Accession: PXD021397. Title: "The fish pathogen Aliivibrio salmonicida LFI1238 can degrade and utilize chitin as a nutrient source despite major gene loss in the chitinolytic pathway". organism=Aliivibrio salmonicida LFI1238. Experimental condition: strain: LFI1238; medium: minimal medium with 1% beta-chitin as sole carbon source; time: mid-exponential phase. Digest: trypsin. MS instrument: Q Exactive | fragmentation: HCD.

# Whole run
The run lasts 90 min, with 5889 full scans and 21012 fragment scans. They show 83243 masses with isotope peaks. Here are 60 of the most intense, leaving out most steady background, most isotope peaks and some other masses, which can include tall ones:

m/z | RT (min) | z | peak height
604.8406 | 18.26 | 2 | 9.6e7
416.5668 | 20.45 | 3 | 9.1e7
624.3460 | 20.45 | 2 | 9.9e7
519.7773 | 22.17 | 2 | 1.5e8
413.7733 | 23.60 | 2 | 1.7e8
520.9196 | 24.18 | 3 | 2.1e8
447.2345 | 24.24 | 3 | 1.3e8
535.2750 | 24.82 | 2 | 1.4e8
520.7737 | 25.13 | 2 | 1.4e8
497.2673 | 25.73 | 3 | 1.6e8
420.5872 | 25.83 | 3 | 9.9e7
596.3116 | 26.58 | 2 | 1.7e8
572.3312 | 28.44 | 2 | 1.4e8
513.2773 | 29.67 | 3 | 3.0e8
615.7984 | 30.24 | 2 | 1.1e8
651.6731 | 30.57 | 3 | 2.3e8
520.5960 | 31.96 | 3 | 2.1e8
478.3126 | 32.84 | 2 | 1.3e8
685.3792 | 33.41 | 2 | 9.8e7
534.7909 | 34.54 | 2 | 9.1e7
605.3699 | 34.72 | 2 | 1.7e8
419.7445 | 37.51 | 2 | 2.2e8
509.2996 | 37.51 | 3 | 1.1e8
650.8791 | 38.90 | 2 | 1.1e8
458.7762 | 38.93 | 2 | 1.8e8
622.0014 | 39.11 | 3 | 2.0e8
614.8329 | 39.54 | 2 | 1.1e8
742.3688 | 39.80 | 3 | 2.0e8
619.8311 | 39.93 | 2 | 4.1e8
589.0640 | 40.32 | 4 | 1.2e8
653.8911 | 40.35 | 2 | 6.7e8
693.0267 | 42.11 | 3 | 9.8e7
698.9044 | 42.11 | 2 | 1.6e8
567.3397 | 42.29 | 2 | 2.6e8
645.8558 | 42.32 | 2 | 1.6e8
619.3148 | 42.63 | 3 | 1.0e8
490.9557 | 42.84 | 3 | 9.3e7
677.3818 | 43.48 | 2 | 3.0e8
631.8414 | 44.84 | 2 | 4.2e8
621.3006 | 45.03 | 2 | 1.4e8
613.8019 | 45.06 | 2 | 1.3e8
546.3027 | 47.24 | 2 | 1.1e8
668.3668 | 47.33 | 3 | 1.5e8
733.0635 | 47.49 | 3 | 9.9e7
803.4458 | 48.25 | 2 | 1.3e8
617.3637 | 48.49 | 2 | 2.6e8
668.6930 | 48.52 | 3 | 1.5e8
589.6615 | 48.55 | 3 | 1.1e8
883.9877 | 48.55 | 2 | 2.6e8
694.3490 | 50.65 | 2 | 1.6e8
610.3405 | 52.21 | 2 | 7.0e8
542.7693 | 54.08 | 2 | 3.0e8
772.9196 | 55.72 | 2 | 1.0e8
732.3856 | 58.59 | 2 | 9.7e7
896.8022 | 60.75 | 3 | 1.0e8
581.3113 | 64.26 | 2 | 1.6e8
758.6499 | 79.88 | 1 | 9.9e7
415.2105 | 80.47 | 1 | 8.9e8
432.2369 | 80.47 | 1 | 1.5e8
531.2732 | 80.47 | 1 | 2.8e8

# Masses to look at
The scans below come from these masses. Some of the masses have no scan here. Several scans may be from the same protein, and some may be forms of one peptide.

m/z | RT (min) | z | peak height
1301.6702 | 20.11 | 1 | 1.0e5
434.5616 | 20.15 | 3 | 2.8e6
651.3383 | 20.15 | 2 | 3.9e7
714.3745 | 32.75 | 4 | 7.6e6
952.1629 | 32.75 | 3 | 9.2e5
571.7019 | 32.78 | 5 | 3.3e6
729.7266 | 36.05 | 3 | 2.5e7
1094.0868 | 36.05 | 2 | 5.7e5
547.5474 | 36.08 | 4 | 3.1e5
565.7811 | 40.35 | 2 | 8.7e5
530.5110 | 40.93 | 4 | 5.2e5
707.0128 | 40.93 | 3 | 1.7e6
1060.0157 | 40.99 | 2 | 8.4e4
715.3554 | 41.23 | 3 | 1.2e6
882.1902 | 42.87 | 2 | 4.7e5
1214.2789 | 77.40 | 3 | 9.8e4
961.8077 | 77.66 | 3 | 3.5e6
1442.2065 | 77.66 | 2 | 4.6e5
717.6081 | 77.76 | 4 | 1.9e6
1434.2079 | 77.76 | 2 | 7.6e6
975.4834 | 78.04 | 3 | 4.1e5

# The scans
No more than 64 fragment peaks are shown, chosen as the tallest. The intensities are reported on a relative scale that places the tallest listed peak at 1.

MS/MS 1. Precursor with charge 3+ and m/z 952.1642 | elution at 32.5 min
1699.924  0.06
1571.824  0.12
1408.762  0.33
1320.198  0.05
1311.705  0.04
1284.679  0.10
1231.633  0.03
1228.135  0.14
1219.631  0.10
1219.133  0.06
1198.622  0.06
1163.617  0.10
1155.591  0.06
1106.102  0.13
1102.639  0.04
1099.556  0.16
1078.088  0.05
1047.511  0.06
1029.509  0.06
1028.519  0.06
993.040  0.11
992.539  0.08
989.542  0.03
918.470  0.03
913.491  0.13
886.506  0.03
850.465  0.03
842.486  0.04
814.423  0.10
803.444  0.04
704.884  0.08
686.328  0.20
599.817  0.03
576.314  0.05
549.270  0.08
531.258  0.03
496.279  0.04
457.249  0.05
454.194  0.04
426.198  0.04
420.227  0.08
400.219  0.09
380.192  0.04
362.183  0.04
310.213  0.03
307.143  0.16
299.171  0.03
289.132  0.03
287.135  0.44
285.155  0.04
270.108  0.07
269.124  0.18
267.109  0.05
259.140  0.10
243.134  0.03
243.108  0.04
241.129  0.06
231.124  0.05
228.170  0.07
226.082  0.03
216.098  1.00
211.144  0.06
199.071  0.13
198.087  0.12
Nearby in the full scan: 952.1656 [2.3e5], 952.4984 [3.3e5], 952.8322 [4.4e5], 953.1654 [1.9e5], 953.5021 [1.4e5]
Matched peaks: y2 at 307.143, y3 at 420.227, y4 at 549.270, y5 at 686.328, y6 at 814.423, y7 at 913.491, y7²⁺ at 457.249, y8 at 1028.519, y9 at 1099.556, y10 at 1198.622, y10²⁺ at 599.817, y11 at 1311.705, y12 at 1408.762, y12²⁺ at 704.884, y13 at 1571.824, y14 at 1699.924, y14²⁺ at 850.465, y17²⁺ at 992.539, y20²⁺ at 1106.102, y21²⁺ at 1163.617, y22²⁺ at 1228.135, y23²⁺ at 1284.679, y24²⁺ at 1320.198, b2 at 216.098, b3 at 287.135, b4 at 400.219, y2-H2O at 289.132, y4-H2O at 531.258, y22-H2O²⁺ at 1219.133, y22-NH3²⁺ at 1219.631, b2-H2O at 198.087, b2-NH3 at 199.071, b3-H2O at 269.124, b3-NH3 at 270.108, a3 at 259.140, internal PL at 211.144, internal VK at 228.170, internal IE at 243.134, internal HE at 267.109, internal GQV at 285.155, internal IGQ at 299.171, internal PLV at 310.213, internal HEI-H2O at 362.183, internal HEI at 380.192, internal PLVAD at 496.279, y17²⁺+i at 993.040
Putative IDs:
1. NTAIEDGGIGQVKYPLVADVKHEIC[Carbamidomethyl]K (high)
From: Thioredoxin peroxidase (VSAL_I2441, B6EK71)

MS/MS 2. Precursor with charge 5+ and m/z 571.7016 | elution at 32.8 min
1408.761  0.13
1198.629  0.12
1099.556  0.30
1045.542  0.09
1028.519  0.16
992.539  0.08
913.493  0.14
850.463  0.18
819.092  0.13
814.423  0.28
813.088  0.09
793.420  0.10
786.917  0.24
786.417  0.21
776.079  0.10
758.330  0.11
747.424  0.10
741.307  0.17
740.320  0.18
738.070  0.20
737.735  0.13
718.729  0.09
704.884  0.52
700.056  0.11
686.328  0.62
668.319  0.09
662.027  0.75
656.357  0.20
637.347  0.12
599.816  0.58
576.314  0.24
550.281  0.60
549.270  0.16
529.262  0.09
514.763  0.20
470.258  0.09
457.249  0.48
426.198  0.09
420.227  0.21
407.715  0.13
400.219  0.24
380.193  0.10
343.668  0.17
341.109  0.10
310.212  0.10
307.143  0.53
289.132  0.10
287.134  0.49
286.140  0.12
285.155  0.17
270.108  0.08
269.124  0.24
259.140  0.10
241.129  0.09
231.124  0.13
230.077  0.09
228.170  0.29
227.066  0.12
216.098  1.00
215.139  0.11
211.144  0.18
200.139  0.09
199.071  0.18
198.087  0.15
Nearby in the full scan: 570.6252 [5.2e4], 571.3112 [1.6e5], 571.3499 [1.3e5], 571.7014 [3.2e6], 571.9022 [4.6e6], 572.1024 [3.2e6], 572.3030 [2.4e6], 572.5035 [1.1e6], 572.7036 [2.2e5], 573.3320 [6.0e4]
Same neutral mass as scan 1, at another charge and at about the same time. Shared peaks include scan 1's y8, y9, y10, y10²⁺, y12, y12²⁺, y14²⁺ and y17²⁺.
Matched peaks: y2 at 307.143, y3 at 420.227, y4 at 549.270, y5 at 686.328, y5²⁺ at 343.668, y6 at 814.423, y6²⁺ at 407.715, y7 at 913.493, y7²⁺ at 457.249, y8 at 1028.519, y8²⁺ at 514.763, y9 at 1099.556, y9²⁺ at 550.281, y10 at 1198.629, y10²⁺ at 599.816, y11²⁺ at 656.357, y12 at 1408.761, y12²⁺ at 704.884, y12³⁺ at 470.258, y13²⁺ at 786.417, y14²⁺ at 850.463, y17²⁺ at 992.539, y17³⁺ at 662.027, y19³⁺ at 718.729, y20³⁺ at 737.735, y21³⁺ at 776.079, y22³⁺ at 819.092, b2 at 216.098, b3 at 287.134, b4 at 400.219, b5 at 529.262, b8 at 758.330, y2-H2O at 289.132, y5-H2O at 668.319, b2-H2O at 198.087, b2-NH3 at 199.071, b3-H2O at 269.124, b3-NH3 at 270.108, b8-H2O at 740.320, b8-NH3 at 741.307, a3 at 259.140, internal PL at 211.144, internal VK at 228.170, internal DGG at 230.077, internal GQV at 285.155, internal VAD at 286.140, internal PLV at 310.212, internal HEI at 380.193, y20³⁺+i at 738.070, y13²⁺+i at 786.917
Putative IDs:
1. NTAIEDGGIGQVKYPLVADVKHEIC[Carbamidomethyl]K (high)
From: Thioredoxin peroxidase (VSAL_I2441, B6EK71)

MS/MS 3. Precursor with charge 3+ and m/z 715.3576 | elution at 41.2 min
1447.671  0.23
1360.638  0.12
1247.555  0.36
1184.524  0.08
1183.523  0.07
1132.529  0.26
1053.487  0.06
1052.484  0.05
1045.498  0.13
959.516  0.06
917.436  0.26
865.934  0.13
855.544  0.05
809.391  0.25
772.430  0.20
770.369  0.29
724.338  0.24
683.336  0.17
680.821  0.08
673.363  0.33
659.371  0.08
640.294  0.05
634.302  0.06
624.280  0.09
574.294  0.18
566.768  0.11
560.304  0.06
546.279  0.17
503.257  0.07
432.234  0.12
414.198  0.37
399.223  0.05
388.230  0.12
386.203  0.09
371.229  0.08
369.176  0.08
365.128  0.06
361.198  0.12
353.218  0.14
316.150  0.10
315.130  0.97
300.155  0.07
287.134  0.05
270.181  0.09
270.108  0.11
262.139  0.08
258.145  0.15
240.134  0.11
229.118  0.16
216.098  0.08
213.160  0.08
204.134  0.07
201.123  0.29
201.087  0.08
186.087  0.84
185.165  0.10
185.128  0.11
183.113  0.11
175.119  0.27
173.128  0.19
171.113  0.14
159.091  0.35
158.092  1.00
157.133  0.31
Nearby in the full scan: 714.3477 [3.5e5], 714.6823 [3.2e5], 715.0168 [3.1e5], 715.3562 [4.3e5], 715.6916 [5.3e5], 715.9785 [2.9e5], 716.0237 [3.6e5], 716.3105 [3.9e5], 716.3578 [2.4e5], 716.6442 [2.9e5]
Matched peaks: y1 at 175.119, y2 at 361.198, y3 at 432.234, y4 at 546.279, y5 at 683.336, y6 at 770.369, y7 at 917.436, y8 at 1045.498, y9 at 1132.529, y9²⁺ at 566.768, y10 at 1247.555, y10²⁺ at 624.280, y11 at 1360.638, y11²⁺ at 680.821, y12 at 1447.671, y12²⁺ at 724.338, y14²⁺ at 809.391, y15²⁺ at 865.934, b2 at 186.087, b3 at 315.130, b4 at 414.198, a2 at 158.092, a3 at 287.134, a4 at 386.203, internal IG at 171.113, internal IS-CO at 173.128, internal IS-H2O at 183.113, internal VI-CO at 185.165, internal AE at 201.087, internal IS at 201.123, internal VI at 213.160, internal SQ at 216.098, internal EV at 229.118, internal GIS-H2O at 240.134, internal GIS at 258.145, internal VIG at 270.181, internal AEV at 300.155, internal SID at 316.150, internal IGIS at 371.229, internal EVIG at 399.223, immonium W at 159.091
Putative IDs:
1. [Carbamidomethyl]-GAEVIGISIDSQFSHNAWR (medium)
From: Thioredoxin peroxidase (VSAL_I2441, B6EK71), if the peptide is right

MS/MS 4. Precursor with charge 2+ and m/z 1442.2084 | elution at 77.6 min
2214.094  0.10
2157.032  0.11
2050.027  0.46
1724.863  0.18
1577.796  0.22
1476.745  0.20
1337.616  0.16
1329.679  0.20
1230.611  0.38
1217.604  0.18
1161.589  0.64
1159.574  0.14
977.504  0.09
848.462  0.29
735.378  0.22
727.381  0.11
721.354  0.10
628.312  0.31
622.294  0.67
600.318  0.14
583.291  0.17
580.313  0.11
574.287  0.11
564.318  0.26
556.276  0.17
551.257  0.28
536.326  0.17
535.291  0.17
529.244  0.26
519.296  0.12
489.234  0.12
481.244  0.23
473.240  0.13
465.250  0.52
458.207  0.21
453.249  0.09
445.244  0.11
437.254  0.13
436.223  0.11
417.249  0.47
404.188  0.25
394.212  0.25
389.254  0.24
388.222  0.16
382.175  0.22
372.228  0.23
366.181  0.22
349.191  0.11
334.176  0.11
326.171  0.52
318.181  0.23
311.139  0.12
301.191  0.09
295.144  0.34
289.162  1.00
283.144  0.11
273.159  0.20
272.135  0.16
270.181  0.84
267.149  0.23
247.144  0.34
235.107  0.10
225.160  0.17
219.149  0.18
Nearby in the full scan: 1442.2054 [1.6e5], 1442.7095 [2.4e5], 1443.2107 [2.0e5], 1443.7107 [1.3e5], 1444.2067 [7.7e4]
Matched peaks: y2 at 289.162, y3 at 404.188, y4 at 551.257, y5 at 622.294, y6 at 735.378, y7 at 848.462, y8 at 977.504, y10 at 1161.589, y18 at 2157.032, b3 at 270.181, b4 at 417.249, b5 at 564.318, b6 at 727.381, y2-NH3 at 272.135, a4 at 389.254, a5 at 536.326, internal VFF at 394.212, internal FFY at 458.207, internal P[Oxidation]LDF at 489.234
Putative IDs:
1. AVVFFYP[Oxidation]LDFTFVC[Carbamidomethyl]PSELIAFDNR (low)
2. AVVFFYPLDFTFVC[Carbamidomethyl]P[Oxidation]SELIAFDNR (very low)
These differ only in where the modification sits.
From: Thioredoxin peroxidase (VSAL_I2441, B6EK71), if the peptide is right

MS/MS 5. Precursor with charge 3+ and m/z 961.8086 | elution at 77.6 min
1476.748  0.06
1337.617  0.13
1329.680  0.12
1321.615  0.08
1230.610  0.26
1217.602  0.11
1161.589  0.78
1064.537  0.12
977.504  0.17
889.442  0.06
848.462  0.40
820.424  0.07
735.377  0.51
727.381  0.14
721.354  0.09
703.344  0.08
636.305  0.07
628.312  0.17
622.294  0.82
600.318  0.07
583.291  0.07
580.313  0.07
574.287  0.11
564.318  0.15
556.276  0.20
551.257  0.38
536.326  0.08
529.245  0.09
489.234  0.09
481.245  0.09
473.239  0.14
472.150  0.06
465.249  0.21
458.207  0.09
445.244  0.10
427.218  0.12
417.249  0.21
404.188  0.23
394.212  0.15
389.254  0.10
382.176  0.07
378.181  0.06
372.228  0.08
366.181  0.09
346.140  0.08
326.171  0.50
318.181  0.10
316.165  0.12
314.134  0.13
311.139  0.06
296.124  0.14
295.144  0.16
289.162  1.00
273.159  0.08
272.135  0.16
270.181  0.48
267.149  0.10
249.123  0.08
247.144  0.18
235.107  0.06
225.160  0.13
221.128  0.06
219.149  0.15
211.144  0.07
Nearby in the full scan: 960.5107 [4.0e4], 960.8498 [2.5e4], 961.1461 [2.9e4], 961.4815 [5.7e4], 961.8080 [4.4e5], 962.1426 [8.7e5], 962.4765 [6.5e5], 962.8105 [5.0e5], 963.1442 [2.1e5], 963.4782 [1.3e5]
Matched peaks: y2 at 289.162, y3 at 404.188, y4 at 551.257, y5 at 622.294, y6 at 735.377, y7 at 848.462, y8 at 977.504, y9 at 1064.537, y10 at 1161.589, y11 at 1321.615, b3 at 270.181, b4 at 417.249, b5 at 564.318, b6 at 727.381, y2-NH3 at 272.135, a4 at 389.254, a5 at 536.326, internal VF-CO at 219.149, internal FT-CO at 221.128, internal VF at 247.144, internal FT at 249.123, internal FF-CO at 267.149, internal FF at 295.144, internal PSE-H2O at 296.124, internal FY at 311.139, internal PSE at 314.134, internal VFF at 394.212, internal PSEL at 427.218, internal FFY at 458.207, internal P[Oxidation]LDF at 489.234
Putative IDs:
1. AVVFFYP[Oxidation]LDFTFVC[Carbamidomethyl]PSELIAFDNR (medium)
From: Thioredoxin peroxidase (VSAL_I2441, B6EK71), if the peptide is right

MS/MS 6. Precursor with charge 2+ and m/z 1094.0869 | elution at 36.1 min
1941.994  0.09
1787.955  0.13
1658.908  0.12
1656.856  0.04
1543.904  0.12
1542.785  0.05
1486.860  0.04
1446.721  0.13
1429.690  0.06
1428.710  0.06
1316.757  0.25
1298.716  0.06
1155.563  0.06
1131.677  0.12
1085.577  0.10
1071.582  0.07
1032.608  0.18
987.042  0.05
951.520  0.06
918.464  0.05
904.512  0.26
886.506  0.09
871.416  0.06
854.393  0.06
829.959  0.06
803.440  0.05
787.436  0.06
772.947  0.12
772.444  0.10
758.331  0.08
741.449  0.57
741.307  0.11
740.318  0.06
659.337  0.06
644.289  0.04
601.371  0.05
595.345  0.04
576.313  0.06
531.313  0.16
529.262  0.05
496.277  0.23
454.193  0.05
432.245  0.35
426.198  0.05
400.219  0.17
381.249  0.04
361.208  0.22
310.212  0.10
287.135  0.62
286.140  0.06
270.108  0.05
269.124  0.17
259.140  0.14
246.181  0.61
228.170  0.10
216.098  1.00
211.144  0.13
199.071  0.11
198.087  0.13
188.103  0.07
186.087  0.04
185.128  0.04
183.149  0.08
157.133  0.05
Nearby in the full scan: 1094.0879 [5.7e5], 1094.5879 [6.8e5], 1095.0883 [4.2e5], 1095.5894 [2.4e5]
Against scan 1, the neutral mass is about 667.31 Da lighter. Recurring here: scan 1's b2, b3 and b4. Moved by the same mass: scan 1's y7 to 246.181 (y2 here), y8 to 361.208 (y3 here), y9 to 432.245 (y4 here), y10 to 531.313 (y5 here), y12 to 741.449 (y7 here).
Matched peaks: y2 at 246.181, y3 at 361.208, y4 at 432.245, y5 at 531.313, y7 at 741.449, y8 at 904.512, y9 at 1032.608, y10 at 1131.677, y12 at 1316.757, y14 at 1486.860, y15²⁺ at 772.444, y16 at 1658.908, y16²⁺ at 829.959, y17 at 1787.955, b2 at 216.098, b3 at 287.135, b4 at 400.219, b5 at 529.262, b6 at 644.289, b8 at 758.331, b9 at 871.416, b12 at 1155.563, b14 at 1446.721, b16 at 1656.856, b19 at 1941.994, y2-H2O at 228.170, y8-H2O at 886.506, b2-H2O at 198.087, b2-NH3 at 199.071, b3-H2O at 269.124, b3-NH3 at 270.108, b8-H2O at 740.318, b8-NH3 at 741.307, b9-NH3 at 854.393, b14-H2O at 1428.710, b14-NH3 at 1429.690, a2 at 188.103, a3 at 259.140, precursor-NH3²⁺ at 1085.577, internal AI-CO at 157.133, internal PL-CO at 183.149, internal AI at 185.128, internal GQ at 186.087, internal PL at 211.144, internal VAD at 286.140, internal PLV at 310.212, internal PLVA at 381.249, internal PLVAD at 496.277, internal PLVADV at 595.345, y15²⁺+i at 772.947
Putative IDs:
1. NTAIEDGGIGQVKYPLVADVK (high)
From: Thioredoxin peroxidase (VSAL_I2441, B6EK71)

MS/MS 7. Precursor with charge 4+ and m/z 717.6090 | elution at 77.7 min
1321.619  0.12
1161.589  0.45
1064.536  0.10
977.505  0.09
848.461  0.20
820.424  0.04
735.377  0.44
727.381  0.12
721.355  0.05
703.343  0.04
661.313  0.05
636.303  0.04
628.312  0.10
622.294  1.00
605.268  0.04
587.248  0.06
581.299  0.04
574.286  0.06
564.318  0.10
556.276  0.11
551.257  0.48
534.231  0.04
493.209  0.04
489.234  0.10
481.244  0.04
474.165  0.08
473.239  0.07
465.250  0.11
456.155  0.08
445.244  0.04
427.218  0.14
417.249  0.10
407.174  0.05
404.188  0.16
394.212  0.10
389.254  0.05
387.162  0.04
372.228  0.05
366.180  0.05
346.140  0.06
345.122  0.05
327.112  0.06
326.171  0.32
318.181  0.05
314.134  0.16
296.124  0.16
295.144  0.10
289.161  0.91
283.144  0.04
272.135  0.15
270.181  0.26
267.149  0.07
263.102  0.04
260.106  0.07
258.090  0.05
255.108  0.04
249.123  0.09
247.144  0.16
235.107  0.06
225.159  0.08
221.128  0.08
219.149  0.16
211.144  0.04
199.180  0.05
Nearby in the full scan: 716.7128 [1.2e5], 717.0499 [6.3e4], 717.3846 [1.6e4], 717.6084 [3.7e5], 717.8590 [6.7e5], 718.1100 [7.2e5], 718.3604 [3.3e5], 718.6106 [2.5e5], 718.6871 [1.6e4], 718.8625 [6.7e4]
Matched peaks: y2 at 289.161, y3 at 404.188, y4 at 551.257, y5 at 622.294, y6 at 735.377, y7 at 848.461, y8 at 977.505, y9 at 1064.536, y10 at 1161.589, y10²⁺ at 581.299, y11 at 1321.619, y11²⁺ at 661.313, b3 at 270.181, b4 at 417.249, b5 at 564.318, b6 at 727.381, y2-NH3 at 272.135, y3-NH3 at 387.162, y4-NH3 at 534.231, y5-NH3 at 605.268, a4 at 389.254, internal PL at 211.144, internal VF-CO at 219.149, internal FT-CO at 221.128, internal DF-CO at 235.107, internal VF at 247.144, internal FT at 249.123, internal C[Carbamidomethyl]P at 258.090, internal VC[Carbamidomethyl] at 260.106, internal DF at 263.102, internal FF-CO at 267.149, internal FF at 295.144, internal PSE-H2O at 296.124, internal PSE at 314.134, internal PLD at 326.171, internal C[Carbamidomethyl]PS-H2O at 327.112, internal C[Carbamidomethyl]PS at 345.122, internal VFF at 394.212, internal FVC[Carbamidomethyl] at 407.174, internal PSEL at 427.218, internal PLDF at 473.239, internal C[Carbamidomethyl]PSE at 474.165, internal YPLD at 489.234, internal PLDFT at 574.286, internal PLDFTF at 721.355
Putative IDs:
1. AVVFFYPLDFTFVC[Carbamidomethyl]PSELIAFDNR (high)
From: Thioredoxin peroxidase (VSAL_I2441, B6EK71)

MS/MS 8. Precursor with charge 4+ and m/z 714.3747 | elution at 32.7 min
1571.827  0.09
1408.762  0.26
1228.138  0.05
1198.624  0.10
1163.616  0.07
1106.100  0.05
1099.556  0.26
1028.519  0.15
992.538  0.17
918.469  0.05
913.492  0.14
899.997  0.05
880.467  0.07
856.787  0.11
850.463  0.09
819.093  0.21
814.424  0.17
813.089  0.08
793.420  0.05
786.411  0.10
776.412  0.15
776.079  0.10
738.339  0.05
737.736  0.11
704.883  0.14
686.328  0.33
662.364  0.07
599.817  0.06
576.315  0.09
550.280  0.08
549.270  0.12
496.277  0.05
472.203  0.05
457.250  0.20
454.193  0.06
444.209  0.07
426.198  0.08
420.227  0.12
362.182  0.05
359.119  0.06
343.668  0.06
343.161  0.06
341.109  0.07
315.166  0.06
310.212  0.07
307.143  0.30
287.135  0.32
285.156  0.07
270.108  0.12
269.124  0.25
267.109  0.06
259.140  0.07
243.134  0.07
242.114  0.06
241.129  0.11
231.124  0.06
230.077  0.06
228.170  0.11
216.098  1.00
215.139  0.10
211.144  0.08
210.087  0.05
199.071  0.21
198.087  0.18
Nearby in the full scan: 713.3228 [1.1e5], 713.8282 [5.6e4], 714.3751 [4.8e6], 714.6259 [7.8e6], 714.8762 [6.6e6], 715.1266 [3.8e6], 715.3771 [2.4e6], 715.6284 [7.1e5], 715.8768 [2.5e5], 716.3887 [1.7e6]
Same neutral mass as scan 1, at another charge and at about the same time. Shared peaks include that scan's y12, y12²⁺, y13, y14²⁺, y17²⁺, y20²⁺, y21²⁺ and y22²⁺.
Matched peaks: y2 at 307.143, y3 at 420.227, y4 at 549.270, y5 at 686.328, y5²⁺ at 343.668, y6 at 814.424, y7 at 913.492, y7²⁺ at 457.250, y8 at 1028.519, y9 at 1099.556, y9²⁺ at 550.280, y10 at 1198.624, y10²⁺ at 599.817, y12 at 1408.762, y12²⁺ at 704.883, y13 at 1571.827, y13²⁺ at 786.411, y14²⁺ at 850.463, y15²⁺ at 899.997, y17²⁺ at 992.538, y20²⁺ at 1106.100, y20³⁺ at 737.736, y21²⁺ at 1163.616, y21³⁺ at 776.079, y22²⁺ at 1228.138, y22³⁺ at 819.093, y23³⁺ at 856.787, y24³⁺ at 880.467, b2 at 216.098, b3 at 287.135, b2-H2O at 198.087, b2-NH3 at 199.071, b3-H2O at 269.124, b3-NH3 at 270.108, a3 at 259.140, internal PL at 211.144, internal IE-CO at 215.139, internal VK at 228.170, internal DGG at 230.077, internal IE at 243.134, internal HE at 267.109, internal GQV at 285.156, internal PLV at 310.212, internal DGGI at 343.161, internal EDGG at 359.119, internal PLVAD at 496.277, y21³⁺+i at 776.412
Putative IDs:
1. NTAIEDGGIGQVKYPLVADVKHEIC[Carbamidomethyl]K (high)
From: Thioredoxin peroxidase (VSAL_I2441, B6EK71)

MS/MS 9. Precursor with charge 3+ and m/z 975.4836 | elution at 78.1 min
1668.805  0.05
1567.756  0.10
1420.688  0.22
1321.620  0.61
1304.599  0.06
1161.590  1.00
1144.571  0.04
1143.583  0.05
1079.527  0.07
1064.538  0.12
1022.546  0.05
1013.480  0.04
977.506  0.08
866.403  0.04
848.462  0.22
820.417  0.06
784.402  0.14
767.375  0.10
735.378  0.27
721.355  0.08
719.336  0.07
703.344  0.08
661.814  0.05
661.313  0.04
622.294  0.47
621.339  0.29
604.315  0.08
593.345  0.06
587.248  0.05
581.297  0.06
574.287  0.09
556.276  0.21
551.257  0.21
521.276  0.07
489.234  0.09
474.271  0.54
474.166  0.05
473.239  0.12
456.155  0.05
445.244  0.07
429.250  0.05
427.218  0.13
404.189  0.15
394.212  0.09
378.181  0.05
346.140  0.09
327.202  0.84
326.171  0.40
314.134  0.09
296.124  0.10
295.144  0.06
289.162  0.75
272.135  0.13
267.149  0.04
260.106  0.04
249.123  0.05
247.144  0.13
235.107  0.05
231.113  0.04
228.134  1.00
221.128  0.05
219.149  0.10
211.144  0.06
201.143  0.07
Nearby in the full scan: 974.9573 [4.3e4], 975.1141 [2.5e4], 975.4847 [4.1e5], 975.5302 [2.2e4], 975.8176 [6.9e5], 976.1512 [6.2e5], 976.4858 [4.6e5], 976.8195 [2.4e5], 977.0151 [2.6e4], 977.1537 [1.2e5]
Against scan 7, the neutral mass is about 57.02 Da heavier. Recurring here: scan 7's y6, y7, y8, y9, y10, y10²⁺, y11 and y11²⁺. Shifted by that mass: that scan's b3 to 327.202, b4 to 474.271, b5 to 621.339, b6 to 784.402.
Matched peaks: y2 at 289.162, y3 at 404.189, y4 at 551.257, y5 at 622.294, y6 at 735.378, y7 at 848.462, y8 at 977.506, y9 at 1064.538, y10 at 1161.590, y10²⁺ at 581.297, y11 at 1321.620, y11²⁺ at 661.313, y12 at 1420.688, y13 at 1567.756, y14 at 1668.805, b2 at 228.134, b3 at 327.202, b4 at 474.271, b5 at 621.339, b6 at 784.402, y2-NH3 at 272.135, y10-H2O at 1143.583, y10-NH3 at 1144.571, y11-NH3 at 1304.599, a5 at 593.345, internal PL at 211.144, internal VF-CO at 219.149, internal FT-CO at 221.128, internal FT-H2O at 231.113, internal VF at 247.144, internal FT at 249.123, internal VC[Carbamidomethyl] at 260.106, internal FF-CO at 267.149, internal FF at 295.144, internal PSE-H2O at 296.124, internal PSE at 314.134, internal PLD at 326.171, internal VFF at 394.212, internal PSEL at 427.218, internal PLDF at 473.239, internal C[Carbamidomethyl]PSE at 474.166, internal YPLD at 489.234, internal FYPL at 521.276, internal PLDFT at 574.287, internal PLDFTF at 721.355, y11²⁺+i at 661.814
Putative IDs:
1. [Carbamidomethyl]-AVVFFYPLDFTFVC[Carbamidomethyl]PSELIAFDNR (medium)
From: Thioredoxin peroxidase (VSAL_I2441, B6EK71), if the peptide is right

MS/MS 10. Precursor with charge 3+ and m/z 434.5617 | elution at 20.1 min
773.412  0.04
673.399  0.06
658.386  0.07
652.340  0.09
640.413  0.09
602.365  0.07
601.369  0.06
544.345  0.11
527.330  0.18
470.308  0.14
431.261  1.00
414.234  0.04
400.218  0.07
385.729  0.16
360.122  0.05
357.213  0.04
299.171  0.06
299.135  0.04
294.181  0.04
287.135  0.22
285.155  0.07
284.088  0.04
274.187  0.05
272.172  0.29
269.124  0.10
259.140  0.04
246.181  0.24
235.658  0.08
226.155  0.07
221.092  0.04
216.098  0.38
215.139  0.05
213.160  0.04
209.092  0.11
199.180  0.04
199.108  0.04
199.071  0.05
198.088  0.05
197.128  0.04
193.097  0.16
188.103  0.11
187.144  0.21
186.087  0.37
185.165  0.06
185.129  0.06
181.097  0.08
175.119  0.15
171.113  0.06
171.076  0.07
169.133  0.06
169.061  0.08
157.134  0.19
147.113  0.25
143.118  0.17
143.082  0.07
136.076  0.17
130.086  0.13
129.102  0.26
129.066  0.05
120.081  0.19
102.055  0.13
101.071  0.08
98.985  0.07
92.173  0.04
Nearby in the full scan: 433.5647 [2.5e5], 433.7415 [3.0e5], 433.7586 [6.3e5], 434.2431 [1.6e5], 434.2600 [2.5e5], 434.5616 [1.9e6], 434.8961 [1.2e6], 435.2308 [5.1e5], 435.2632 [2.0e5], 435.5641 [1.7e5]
Against scan 6, the neutral mass is about 885.50 Da lighter. Recurring here: scan 6's b2, b3, b4 and y2. Moved by the same mass: scan 6's y9 to 147.113 (y1 here), y12 to 431.261 (y4 here), y14 to 601.369 (y6 here), y16 to 773.412 (y8 here).
Matched peaks: y1 at 147.113, y2 at 246.181, y4 at 431.261, y5 at 544.345, y6 at 601.369, y7 at 658.386, y8 at 773.412, b2 at 216.098, b3 at 287.135, b4 at 400.218, y1-H2O at 129.102, y1-NH3 at 130.086, y3-NH3 at 357.213, y4-NH3 at 414.234, b2-H2O at 198.088, b2-NH3 at 199.071, b3-H2O at 269.124, a2 at 188.103, a3 at 259.140, internal GQV at 285.155, internal IGQ at 299.171, immonium Q at 101.071, immonium E at 102.055
Putative IDs:
1. NTAIEDGGIGQVK (high)
From: Thioredoxin peroxidase (VSAL_I2441, B6EK71)

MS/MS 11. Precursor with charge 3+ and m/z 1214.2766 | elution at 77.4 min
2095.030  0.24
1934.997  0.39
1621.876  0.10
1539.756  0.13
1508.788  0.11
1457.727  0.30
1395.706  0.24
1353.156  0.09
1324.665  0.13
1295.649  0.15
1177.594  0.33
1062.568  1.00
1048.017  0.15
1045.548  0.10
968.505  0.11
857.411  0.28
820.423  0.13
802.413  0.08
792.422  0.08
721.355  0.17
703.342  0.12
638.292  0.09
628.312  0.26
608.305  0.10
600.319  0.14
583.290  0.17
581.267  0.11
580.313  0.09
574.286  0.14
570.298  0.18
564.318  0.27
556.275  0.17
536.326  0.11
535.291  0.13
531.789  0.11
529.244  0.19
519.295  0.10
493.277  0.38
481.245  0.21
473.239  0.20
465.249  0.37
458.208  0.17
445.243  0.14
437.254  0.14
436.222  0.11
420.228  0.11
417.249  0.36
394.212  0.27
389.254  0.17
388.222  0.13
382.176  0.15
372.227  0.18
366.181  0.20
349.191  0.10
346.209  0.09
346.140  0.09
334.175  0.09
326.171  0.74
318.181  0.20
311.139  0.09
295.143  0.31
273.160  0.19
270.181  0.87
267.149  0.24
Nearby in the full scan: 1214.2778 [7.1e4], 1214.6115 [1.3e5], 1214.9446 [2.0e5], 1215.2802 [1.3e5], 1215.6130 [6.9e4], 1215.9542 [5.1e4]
Relative to scan 7, this peptide measures about 773.40 Da heavier. The peaks in common include scan 7's b3, b4 and b5. Shifted by that mass: that scan's y2 to 1062.568 (y9 here), y3 to 1177.594 (y10 here), y4 to 1324.665 (y11 here), y5 to 1395.706 (y12 here), y6 to 1508.788 (y13 here).
Matched peaks: y3 at 346.209, y4 at 493.277, y5 at 608.305, y7 at 792.422, y9 at 1062.568, y9²⁺ at 531.789, y10 at 1177.594, y11 at 1324.665, y12 at 1395.706, y13 at 1508.788, y14 at 1621.876, y17 at 1934.997, y18 at 2095.030, y18²⁺ at 1048.017, y25²⁺ at 1457.727, b3 at 270.181, b4 at 417.249, b5 at 564.318, y9-NH3 at 1045.548, a4 at 389.254, a5 at 536.326, internal FF-CO at 267.149, internal FF at 295.143, internal FY at 311.139, internal PLD at 326.171, internal VFF at 394.212, internal FFY at 458.208, internal PLDF at 473.239, internal PLDFT at 574.286, internal PLDFTF at 721.355
Putative IDs:
1. AVVFFYPLDFTFVC[Carbamidomethyl]PSELIAFDNRLADFQAK (high)
From: Thioredoxin peroxidase (VSAL_I2441, B6EK71)

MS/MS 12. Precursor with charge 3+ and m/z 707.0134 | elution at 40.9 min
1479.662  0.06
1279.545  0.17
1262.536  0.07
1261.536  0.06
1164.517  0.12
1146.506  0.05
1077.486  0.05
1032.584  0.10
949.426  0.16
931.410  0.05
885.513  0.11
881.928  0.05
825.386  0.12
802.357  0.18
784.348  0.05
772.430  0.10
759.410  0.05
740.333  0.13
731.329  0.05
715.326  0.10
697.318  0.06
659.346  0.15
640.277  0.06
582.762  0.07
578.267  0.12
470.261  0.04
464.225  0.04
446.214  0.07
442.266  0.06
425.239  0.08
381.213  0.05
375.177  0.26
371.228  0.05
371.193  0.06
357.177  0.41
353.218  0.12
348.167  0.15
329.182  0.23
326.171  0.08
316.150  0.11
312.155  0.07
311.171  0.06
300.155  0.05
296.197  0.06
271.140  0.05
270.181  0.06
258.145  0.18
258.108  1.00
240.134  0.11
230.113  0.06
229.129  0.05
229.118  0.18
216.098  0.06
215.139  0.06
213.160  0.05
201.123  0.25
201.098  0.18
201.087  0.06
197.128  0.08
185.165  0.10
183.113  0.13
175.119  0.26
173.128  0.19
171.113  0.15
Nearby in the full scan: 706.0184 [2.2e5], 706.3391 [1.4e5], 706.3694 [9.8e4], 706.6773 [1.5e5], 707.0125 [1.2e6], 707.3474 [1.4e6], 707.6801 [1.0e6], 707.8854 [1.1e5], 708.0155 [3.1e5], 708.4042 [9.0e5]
Matched peaks: y1 at 175.119, y3 at 464.225, y4 at 578.267, y5 at 715.326, y6 at 802.357, y7 at 949.426, y8 at 1077.486, y9 at 1164.517, y9²⁺ at 582.762, y10 at 1279.545, y10²⁺ at 640.277, y12 at 1479.662, y12²⁺ at 740.333, y14²⁺ at 825.386, y15²⁺ at 881.928, b3 at 258.108, b4 at 357.177, b5 at 470.261, y2-H2O at 375.177, y3-H2O at 446.214, y6-H2O at 784.348, y7-H2O at 931.410, y9-H2O at 1146.506, y10-H2O at 1261.536, y12-H2O²⁺ at 731.329, a3 at 230.113, a4 at 329.182, a5 at 442.266, internal IG at 171.113, internal IS-CO at 173.128, internal IS-H2O at 183.113, internal VI-CO at 185.165, internal AE at 201.087, internal IS at 201.123, internal VI at 213.160, internal SQ at 216.098, internal EV at 229.118, internal GIS-H2O at 240.134, internal GIS at 258.145, internal VIG at 270.181, internal AEV at 300.155, internal SID at 316.150, internal IGIS at 371.228, y10-H2O+i at 1262.536
Putative IDs:
1. GAEVIGISIDSQFSHNAW[Dioxidation]R (fairly high)
From: Thioredoxin peroxidase (VSAL_I2441, B6EK71)

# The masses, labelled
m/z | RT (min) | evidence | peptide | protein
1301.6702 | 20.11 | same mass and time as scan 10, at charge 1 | NTAIEDGGIGQVK | Thioredoxin peroxidase (B6EK71)
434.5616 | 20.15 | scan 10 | NTAIEDGGIGQVK | Thioredoxin peroxidase (B6EK71)
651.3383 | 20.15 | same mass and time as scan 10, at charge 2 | NTAIEDGGIGQVK | Thioredoxin peroxidase (B6EK71)
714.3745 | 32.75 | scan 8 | NTAIEDGGIGQVKYPLVADVKHEIC[Carbamidomethyl]K | Thioredoxin peroxidase (B6EK71)
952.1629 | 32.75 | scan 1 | NTAIEDGGIGQVKYPLVADVKHEIC[Carbamidomethyl]K | Thioredoxin peroxidase (B6EK71)
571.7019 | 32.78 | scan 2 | NTAIEDGGIGQVKYPLVADVKHEIC[Carbamidomethyl]K | Thioredoxin peroxidase (B6EK71)
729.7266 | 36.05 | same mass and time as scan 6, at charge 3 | NTAIEDGGIGQVKYPLVADVK | Thioredoxin peroxidase (B6EK71)
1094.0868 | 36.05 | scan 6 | NTAIEDGGIGQVKYPLVADVK | Thioredoxin peroxidase (B6EK71)
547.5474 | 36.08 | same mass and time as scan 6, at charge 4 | NTAIEDGGIGQVKYPLVADVK | Thioredoxin peroxidase (B6EK71)
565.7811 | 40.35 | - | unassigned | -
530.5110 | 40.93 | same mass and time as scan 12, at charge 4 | GAEVIGISIDSQFSHNAW[Dioxidation]R | Thioredoxin peroxidase (B6EK71)
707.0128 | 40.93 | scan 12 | GAEVIGISIDSQFSHNAW[Dioxidation]R | Thioredoxin peroxidase (B6EK71)
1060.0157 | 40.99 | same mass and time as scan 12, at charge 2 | GAEVIGISIDSQFSHNAW[Dioxidation]R | Thioredoxin peroxidase (B6EK71)
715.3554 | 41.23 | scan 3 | [Carbamidomethyl]-GAEVIGISIDSQFSHNAWR (uncertain) | Thioredoxin peroxidase (B6EK71), if the peptide is right
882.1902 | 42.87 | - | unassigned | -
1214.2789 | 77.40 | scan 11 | AVVFFYPLDFTFVC[Carbamidomethyl]PSELIAFDNRLADFQAK | Thioredoxin peroxidase (B6EK71)
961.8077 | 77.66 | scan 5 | AVVFFYP[Oxidation]LDFTFVC[Carbamidomethyl]PSELIAFDNR (uncertain) | Thioredoxin peroxidase (B6EK71), if the peptide is right
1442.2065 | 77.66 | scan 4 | AVVFFYP[Oxidation]LDFTFVC[Carbamidomethyl]PSELIAFDNR (only a guess) | Thioredoxin peroxidase (B6EK71), if the peptide is right
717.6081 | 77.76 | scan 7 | AVVFFYPLDFTFVC[Carbamidomethyl]PSELIAFDNR | Thioredoxin peroxidase (B6EK71)
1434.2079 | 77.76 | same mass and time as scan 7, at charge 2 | AVVFFYPLDFTFVC[Carbamidomethyl]PSELIAFDNR | Thioredoxin peroxidase (B6EK71)
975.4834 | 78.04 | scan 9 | [Carbamidomethyl]-AVVFFYPLDFTFVC[Carbamidomethyl]PSELIAFDNR (uncertain) | Thioredoxin peroxidase (B6EK71), if the peptide is right

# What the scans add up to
- Scans 1, 2, 6, 7, 8, 10, 11 and 12: 6 peptides of Thioredoxin peroxidase (VSAL_I2441, B6EK71). These scans cover residues 37-112 of its 202 residues. Scans 3, 4, 5 and 9 may belong here too.